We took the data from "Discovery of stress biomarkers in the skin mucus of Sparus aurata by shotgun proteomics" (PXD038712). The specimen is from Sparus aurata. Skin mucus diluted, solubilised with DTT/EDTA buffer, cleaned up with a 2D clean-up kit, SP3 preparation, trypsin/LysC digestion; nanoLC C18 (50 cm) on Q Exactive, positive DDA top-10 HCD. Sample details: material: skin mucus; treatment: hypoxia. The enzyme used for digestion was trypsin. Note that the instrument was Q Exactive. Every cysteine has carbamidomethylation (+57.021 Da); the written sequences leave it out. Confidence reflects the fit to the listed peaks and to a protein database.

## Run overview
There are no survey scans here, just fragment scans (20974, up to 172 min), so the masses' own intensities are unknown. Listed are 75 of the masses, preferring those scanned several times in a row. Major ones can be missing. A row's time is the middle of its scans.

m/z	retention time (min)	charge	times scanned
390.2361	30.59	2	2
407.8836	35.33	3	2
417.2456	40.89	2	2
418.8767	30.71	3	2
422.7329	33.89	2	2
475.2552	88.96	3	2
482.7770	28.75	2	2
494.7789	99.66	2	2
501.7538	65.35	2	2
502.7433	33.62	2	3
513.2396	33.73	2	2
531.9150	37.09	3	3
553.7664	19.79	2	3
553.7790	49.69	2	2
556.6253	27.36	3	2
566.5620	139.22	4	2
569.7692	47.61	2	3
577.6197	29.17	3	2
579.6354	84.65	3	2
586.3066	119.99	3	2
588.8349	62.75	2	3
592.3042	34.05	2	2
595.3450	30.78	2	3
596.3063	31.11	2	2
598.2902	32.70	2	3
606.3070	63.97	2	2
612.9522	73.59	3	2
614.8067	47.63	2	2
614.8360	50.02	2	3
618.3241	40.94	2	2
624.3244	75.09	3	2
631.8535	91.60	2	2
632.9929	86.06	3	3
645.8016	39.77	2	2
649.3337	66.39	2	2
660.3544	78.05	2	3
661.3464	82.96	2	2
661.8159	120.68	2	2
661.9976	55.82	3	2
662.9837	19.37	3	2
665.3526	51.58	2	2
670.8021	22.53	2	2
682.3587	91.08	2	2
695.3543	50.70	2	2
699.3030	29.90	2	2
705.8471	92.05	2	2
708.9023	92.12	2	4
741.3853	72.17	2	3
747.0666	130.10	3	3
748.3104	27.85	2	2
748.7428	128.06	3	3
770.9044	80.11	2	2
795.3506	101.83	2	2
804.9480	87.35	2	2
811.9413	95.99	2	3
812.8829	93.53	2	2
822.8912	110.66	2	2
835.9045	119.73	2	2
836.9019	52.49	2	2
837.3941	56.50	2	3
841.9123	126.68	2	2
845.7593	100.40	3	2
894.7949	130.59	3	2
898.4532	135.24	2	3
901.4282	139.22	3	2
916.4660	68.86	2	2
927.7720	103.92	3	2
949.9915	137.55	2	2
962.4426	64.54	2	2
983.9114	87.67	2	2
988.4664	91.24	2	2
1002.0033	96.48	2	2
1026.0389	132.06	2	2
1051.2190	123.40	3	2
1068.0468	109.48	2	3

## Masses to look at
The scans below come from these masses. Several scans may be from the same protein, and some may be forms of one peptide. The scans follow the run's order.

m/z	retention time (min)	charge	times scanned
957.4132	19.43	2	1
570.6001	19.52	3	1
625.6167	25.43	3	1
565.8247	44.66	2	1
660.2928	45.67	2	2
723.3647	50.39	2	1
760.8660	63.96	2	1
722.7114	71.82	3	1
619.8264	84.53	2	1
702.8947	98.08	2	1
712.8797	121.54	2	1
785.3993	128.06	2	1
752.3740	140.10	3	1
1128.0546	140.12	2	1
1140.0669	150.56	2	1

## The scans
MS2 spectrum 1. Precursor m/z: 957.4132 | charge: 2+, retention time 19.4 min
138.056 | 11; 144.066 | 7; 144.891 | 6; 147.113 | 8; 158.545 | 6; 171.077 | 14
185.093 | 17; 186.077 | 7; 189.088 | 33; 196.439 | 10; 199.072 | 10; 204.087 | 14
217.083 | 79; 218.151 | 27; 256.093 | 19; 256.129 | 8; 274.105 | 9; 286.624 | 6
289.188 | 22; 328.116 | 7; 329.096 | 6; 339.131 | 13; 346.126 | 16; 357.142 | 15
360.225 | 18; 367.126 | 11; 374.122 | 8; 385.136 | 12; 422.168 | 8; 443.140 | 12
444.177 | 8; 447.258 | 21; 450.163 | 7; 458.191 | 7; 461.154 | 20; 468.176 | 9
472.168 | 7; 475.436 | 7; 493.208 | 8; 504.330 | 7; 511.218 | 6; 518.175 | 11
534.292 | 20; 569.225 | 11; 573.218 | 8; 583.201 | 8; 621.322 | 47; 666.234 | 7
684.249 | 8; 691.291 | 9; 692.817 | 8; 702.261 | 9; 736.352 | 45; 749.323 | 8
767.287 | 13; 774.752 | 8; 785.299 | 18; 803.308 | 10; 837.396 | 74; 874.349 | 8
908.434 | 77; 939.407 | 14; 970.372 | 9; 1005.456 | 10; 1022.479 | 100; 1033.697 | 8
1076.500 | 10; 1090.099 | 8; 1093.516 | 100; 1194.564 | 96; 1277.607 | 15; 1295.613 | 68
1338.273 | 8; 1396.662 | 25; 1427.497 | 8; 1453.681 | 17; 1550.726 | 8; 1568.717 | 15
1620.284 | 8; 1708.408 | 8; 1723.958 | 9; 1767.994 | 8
Peak identities: 147.113 y1, 189.088 a2, 199.072 b2-H2O, 217.083 b2, 328.116 b3-H2O, 346.126 b3, 443.140 b4-H2O, 461.154 b4, 1453.681 y11, 1568.717 y12
Candidate sequences: {"SEEDLCCPVCRDVFK": 0.90}

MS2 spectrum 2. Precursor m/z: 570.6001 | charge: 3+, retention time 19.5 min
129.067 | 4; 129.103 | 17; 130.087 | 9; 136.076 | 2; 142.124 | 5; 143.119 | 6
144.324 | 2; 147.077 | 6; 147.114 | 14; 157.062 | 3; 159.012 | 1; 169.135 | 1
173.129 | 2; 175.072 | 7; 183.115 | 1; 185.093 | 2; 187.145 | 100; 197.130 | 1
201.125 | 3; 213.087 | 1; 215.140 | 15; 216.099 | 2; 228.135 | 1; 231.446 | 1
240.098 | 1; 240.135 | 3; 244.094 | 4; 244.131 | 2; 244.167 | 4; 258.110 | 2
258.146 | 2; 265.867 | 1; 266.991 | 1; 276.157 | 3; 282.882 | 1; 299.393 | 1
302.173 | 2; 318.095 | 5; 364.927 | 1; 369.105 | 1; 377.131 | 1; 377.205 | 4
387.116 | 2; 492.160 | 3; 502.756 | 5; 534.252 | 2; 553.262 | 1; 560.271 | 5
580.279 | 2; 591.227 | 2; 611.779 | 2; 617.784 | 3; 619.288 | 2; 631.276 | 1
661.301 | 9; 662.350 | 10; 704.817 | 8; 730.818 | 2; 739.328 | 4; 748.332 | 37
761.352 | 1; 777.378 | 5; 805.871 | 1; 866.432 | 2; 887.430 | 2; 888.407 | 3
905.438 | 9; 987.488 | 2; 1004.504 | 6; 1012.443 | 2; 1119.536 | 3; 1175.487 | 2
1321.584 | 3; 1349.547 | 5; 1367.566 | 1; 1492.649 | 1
Peak identities: 129.103 y1-H2O, 130.087 y1-NH3, 147.077 internal SS-CO, 147.114 y1, 157.062 internal SS-H2O, 173.129 internal LS-CO, 175.072 internal SS, 183.115 internal LS-H2O, 187.145 a2, 197.130 b2-H2O, 201.125 internal LS, 215.140 b2, 216.099 internal QD-CO, 228.135 internal VQ, 244.094 internal QD, 258.146 y2-H2O, 276.157 y2, 302.173 b3, 318.095 internal SDD, 377.131 internal SSSD, 377.205 y3, 502.756 y8²⁺, 560.271 y9²⁺, 617.784 y10²⁺, 661.301 y11²⁺, 662.350 y5, 704.817 y12²⁺, 739.328 y13-H2O²⁺, 748.332 y13²⁺, 777.378 y6, 887.430 y7-H2O, 888.407 y7-NH3, 905.438 y7, 987.488 y8-NH3, 1004.504 y8, 1119.536 y9, 1321.584 y11
Candidate sequences: {"TLSSSDDVQDRETEK": 0.99}

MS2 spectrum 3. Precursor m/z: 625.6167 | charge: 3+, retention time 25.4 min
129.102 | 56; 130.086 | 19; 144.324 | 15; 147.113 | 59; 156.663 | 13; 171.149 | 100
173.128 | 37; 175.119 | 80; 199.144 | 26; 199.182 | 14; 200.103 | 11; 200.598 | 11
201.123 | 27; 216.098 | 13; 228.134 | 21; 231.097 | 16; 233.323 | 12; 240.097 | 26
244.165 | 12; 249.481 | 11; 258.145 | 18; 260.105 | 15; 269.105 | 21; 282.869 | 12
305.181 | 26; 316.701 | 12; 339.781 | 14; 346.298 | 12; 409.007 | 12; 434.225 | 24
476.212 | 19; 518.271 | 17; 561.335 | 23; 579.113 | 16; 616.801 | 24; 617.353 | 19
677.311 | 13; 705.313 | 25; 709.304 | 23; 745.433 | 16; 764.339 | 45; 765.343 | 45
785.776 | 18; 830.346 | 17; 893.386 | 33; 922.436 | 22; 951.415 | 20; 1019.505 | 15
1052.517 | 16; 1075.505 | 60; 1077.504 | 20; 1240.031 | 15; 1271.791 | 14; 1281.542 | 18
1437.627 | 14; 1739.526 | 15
Peak identities: 129.102 y1-H2O, 130.086 y1-NH3, 147.113 y1, 171.149 a2, 199.144 b2, 305.181 y3, 434.225 y4, 677.311 y6, 709.304 y12²⁺, 764.339 y7, 830.346 y14-NH3²⁺, 893.386 y8
Candidate sequences: {"VVQMHCNLESNEEGTK": 0.99}

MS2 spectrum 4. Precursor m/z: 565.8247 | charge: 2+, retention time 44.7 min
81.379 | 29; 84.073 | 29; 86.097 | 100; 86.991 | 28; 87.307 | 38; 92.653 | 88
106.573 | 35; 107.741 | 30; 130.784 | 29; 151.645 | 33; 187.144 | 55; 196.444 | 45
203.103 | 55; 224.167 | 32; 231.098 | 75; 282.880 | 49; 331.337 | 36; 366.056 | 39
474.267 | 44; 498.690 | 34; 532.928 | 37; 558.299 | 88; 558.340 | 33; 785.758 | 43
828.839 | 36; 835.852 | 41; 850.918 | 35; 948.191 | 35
Peak identities: 86.097 imm. L/I, 203.103 a2, 231.098 b2, 474.267 y4
Candidate sequences: {"TEITVLAQQK": 0.30, "TELTVLAQQK": 0.30}

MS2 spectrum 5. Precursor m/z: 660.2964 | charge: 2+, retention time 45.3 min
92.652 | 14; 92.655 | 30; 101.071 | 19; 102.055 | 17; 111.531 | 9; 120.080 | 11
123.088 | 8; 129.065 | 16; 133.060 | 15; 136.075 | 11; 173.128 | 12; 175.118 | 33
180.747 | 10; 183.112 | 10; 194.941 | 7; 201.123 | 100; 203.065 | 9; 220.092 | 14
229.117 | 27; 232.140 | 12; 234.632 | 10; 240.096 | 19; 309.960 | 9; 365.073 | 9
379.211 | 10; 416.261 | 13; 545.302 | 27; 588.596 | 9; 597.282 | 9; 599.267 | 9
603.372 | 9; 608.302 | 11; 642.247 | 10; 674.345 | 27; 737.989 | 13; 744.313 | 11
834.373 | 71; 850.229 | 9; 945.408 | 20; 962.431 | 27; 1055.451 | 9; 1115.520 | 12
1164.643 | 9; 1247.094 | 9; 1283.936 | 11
Peak identities: 101.071 imm. Q, 102.055 imm. E, 175.118 y1, 201.123 a2, 229.117 b2, 416.261 y3, 545.302 y4, 674.345 y5, 834.373 y6, 945.408 y7-NH3, 962.431 y7
Candidate sequences: {"DLEQCEEQIR": 0.99}

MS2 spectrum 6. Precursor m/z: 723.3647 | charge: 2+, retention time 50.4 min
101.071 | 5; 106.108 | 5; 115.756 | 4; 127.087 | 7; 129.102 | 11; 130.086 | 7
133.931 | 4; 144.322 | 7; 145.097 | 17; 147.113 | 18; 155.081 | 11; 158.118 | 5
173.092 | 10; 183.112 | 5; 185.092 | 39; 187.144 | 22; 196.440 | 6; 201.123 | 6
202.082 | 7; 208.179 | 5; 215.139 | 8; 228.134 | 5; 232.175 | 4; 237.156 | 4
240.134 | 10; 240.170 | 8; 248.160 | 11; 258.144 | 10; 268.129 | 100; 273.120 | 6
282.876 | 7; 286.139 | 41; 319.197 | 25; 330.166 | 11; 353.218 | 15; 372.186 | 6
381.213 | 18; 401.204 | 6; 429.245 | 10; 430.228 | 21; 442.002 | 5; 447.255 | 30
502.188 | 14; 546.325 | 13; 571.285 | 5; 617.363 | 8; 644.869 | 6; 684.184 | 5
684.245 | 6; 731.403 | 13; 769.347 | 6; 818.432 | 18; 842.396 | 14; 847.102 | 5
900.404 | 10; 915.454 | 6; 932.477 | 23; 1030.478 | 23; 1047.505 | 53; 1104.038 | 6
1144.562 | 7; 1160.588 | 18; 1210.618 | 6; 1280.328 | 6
Peak identities: 101.071 imm. Q, 129.102 y1-H2O, 130.086 y1-NH3, 145.097 internal AT-CO, 147.113 y1, 155.081 internal AT-H2O, 173.092 internal AT, 185.092 b2, 187.144 internal TI-CO, 202.082 internal NS, 215.139 internal TI, 228.134 internal VQ, 248.160 y2, 258.144 a3, 268.129 b3-H2O, 273.120 internal SNA, 286.139 b3, 319.197 y3, 330.166 internal TID, 372.186 internal SNAV, 381.213 b4-H2O, 401.204 y8-NH3²⁺, 429.245 y4-H2O, 430.228 y4-NH3, 447.255 y4, 546.325 y5, 617.363 y6, 731.403 y7, 818.432 y8, 900.404 b9, 915.454 y9-NH3, 932.477 y9, 1030.478 y10-NH3, 1047.505 y10, 1160.588 y11
Candidate sequences: {"(+42.01)-AATIDNSNAVQATK": 0.99}

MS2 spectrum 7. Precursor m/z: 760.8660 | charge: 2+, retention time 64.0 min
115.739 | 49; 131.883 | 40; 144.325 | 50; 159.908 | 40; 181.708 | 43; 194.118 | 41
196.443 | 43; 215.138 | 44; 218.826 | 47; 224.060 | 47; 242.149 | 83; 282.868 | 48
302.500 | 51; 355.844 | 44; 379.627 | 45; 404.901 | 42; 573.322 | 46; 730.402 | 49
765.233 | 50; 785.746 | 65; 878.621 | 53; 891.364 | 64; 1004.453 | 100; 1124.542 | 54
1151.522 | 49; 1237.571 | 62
Peak identities: 242.149 b2, 891.364 y7, 1004.453 y8, 1151.522 y9
Candidate sequences: {"LQQFLEEEEEAR": 0.90}

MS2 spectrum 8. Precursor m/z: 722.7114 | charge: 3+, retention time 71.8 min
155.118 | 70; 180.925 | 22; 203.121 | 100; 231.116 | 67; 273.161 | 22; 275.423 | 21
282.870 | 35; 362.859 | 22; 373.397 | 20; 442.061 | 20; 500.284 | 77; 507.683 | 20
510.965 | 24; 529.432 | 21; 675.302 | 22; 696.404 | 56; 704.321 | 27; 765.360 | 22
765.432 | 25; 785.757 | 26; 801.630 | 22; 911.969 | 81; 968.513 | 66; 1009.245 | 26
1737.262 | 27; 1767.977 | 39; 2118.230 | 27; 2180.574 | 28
Peak identities: 203.121 a2, 231.116 b2, 500.284 y5, 696.404 y7, 911.969 y18²⁺, 968.513 y19²⁺
Candidate sequences: {"VMISGDAVLRPDTDPVPAGQK": 0.60}

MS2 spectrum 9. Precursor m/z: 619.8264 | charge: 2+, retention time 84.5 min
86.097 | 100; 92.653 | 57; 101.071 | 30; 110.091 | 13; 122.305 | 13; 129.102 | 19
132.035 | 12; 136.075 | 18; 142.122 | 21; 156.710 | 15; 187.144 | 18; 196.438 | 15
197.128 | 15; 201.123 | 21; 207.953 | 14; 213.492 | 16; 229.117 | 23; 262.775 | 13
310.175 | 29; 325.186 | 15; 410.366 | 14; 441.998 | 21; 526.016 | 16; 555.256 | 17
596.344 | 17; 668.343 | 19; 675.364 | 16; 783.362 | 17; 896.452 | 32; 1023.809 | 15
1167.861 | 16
Peak identities: 86.097 imm. L/I, 101.071 imm. Q, 129.102 y1-H2O, 136.075 imm. Y, 187.144 a2, 197.128 b2-H2O, 201.123 internal LD-CO, 229.117 internal LD, 310.175 y2, 325.186 b3-H2O, 555.256 y4, 668.343 y5, 783.362 y6, 896.452 y7
Candidate sequences: {"LTQLDLMNYK": 0.99}

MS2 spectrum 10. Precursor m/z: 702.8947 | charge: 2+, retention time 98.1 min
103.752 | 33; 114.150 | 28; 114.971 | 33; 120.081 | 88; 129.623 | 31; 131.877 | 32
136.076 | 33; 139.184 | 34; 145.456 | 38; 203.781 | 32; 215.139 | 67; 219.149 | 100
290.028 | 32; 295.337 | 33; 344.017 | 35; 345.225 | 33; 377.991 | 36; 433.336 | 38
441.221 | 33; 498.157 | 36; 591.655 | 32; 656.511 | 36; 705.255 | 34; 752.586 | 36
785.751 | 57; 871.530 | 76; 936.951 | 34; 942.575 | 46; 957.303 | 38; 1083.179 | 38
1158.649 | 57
Peak identities: 120.081 imm. F, 219.149 a2, 345.225 y3, 871.530 y8, 942.575 y9, 1158.649 y11
Candidate sequences: {"VFSEASLNLVAVR": 0.90}

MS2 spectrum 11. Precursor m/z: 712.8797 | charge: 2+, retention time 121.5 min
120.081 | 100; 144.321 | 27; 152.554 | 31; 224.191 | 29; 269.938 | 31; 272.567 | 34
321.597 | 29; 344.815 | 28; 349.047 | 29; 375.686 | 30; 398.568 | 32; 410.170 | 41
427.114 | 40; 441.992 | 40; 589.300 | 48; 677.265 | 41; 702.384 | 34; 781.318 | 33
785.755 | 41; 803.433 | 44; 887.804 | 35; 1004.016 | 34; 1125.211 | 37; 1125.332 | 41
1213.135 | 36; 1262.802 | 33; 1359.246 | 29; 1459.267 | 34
Peak identities: 120.081 imm. F, 410.170 internal FFD, 589.300 y7, 702.384 y8, 803.433 y9
Candidate sequences: {"VFFDITIGGAATGR": 0.60}

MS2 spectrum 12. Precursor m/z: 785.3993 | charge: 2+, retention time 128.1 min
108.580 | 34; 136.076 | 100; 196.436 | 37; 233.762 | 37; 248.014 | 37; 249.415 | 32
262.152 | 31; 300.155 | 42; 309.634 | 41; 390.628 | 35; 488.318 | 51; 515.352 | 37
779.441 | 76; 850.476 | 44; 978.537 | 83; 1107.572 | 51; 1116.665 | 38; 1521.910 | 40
Peak identities: 136.076 imm. Y, 262.152 y2, 300.155 b3, 488.318 y4, 779.441 y6, 850.476 y7, 978.537 y8, 1107.572 y9
Candidate sequences: {"EGLYEQAYQLLSR": 0.99}

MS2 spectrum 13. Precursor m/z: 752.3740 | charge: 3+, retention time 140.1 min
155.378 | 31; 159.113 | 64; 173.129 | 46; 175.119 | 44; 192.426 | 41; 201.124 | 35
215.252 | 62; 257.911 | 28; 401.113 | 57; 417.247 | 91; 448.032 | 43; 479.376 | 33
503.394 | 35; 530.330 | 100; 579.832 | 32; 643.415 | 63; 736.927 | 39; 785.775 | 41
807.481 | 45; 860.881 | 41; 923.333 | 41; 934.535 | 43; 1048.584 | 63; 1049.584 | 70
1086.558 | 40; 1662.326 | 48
Peak identities: 159.113 a2, 175.119 y1, 417.247 y3, 530.330 y4, 643.415 y5, 934.535 y7, 1048.584 y8, 1049.584 y8 13C
Candidate sequences: {"SVEECVFDLQNQYILLER": 0.90}

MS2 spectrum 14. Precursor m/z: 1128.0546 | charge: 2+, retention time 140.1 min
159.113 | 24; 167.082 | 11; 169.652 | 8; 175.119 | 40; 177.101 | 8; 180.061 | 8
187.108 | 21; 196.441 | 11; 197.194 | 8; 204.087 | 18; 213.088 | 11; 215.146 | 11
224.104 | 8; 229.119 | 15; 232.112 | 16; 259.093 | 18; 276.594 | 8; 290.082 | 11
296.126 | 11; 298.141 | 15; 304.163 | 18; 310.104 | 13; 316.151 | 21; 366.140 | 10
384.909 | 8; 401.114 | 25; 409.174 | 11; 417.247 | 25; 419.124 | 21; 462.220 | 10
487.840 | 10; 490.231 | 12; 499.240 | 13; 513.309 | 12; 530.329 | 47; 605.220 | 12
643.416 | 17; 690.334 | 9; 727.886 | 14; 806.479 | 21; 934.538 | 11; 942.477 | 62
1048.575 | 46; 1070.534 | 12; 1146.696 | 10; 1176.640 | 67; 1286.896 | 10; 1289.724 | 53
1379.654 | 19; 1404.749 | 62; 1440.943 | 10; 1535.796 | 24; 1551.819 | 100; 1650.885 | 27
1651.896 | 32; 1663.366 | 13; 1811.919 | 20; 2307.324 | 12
The same neutral mass as scan 13, in a different charge state and at about the same time. Shared peaks include that scan's y1, y3, y4, y5, y7 and y8.
Peak identities: 159.113 a2, 175.119 y1, 187.108 b2, 229.119 internal VE, 259.093 internal EE, 290.082 internal EC, 298.141 b3-H2O, 304.163 y2, 316.151 b3, 401.114 internal EEC-H2O, 417.247 y3, 419.124 internal EEC, 513.309 y4-NH3, 530.329 y4, 605.220 b5, 643.416 y5, 806.479 y6, 934.538 y7, 1048.575 y8, 1176.640 y9, 1289.724 y10, 1404.749 y11, 1551.819 y12, 1650.885 y13, 1651.896 y13 13C
Candidate sequences: {"SVEECVFDLQNQYILLER": 0.99}

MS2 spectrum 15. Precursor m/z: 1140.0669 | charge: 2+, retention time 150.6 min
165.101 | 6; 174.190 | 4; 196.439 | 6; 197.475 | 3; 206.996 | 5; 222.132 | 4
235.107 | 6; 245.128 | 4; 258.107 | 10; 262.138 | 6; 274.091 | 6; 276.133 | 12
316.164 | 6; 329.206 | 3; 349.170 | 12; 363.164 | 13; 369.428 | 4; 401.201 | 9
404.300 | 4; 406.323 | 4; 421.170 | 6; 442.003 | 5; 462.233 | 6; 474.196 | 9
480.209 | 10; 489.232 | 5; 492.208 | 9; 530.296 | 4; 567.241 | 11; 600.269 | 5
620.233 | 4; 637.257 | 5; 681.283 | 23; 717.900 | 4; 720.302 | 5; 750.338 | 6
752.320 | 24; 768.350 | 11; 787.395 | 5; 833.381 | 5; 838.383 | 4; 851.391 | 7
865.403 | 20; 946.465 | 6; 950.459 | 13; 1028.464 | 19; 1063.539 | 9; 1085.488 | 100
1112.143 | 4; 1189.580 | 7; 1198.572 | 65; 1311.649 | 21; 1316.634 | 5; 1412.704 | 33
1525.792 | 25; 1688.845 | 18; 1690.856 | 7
Peak identities: 235.107 internal SF, 258.107 internal QE, 262.138 y2, 276.133 internal FQ, 316.164 b3-H2O, 349.170 y3, 363.164 internal SFQ, 421.170 internal QEY, 462.233 b4, 480.209 y4, 492.208 internal SFQE, 567.241 y5, 681.283 y6, 752.320 y7, 865.403 y8, 950.459 b8-H2O, 1028.464 y9, 1063.539 b9-H2O, 1085.488 y10, 1198.572 y11, 1311.649 y12, 1412.704 y13, 1525.792 y14, 1688.845 y15
Candidate sequences: {"VSFQEYLTLIGYLANSMSDK": 0.99}

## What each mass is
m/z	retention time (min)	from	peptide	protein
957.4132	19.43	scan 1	SEEDLCCPVCRDVFK	Uncharacterized protein (A0A671W979)
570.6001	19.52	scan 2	TLSSSDDVQDRETEK	EXOC4
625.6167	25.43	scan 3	VVQMHCNLESNEEGTK	NRBP2
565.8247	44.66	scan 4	TEITVLAQQK (only a guess)	Envoplakin-like (A0A671U1Y1), if the peptide is right
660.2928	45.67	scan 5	DLEQCEEQIR	a variant or close relative of Envoplakin-like (A0A671U1Y1)
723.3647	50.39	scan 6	(+42.01)-AATIDNSNAVQATK	VBP1
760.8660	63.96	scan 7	LQQFLEEEEEAR	Uncharacterized protein (A0A671W979)
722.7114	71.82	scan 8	VMISGDAVLRPDTDPVPAGQK (uncertain)	Cytosolic 5'-nucleotidase 1B-like (A0A671YJJ7), if the peptide is right
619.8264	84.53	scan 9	LTQLDLMNYK	Envoplakin-like (A0A671U1Y1)
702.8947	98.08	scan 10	VFSEASLNLVAVR	FASN
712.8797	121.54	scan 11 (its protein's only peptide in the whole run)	VFFDITIGGAATGR (uncertain)	Peptidyl-prolyl cis-trans isomerase (A0A671YP59), if the peptide is right (rests on one peptide)
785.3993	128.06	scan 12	EGLYEQAYQLLSR	TRADD
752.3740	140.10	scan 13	SVEECVFDLQNQYILLER	Envoplakin-like (A0A671U1Y1)
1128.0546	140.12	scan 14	SVEECVFDLQNQYILLER	Envoplakin-like (A0A671U1Y1)
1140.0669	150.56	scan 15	VSFQEYLTLIGYLANSMSDK	si:ch211-105c13.3

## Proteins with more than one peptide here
- Scans 1 and 7: 2 peptides of Uncharacterized protein (A0A671W979). These scans cover residues 103-117 and 276-287 of its 560 residues.
- Scans 5, 9, 13 and 14: 3 peptides of Envoplakin-like (LOC115575925, A0A671U1Y1) or of its close relatives. Scan 4 may belong here too.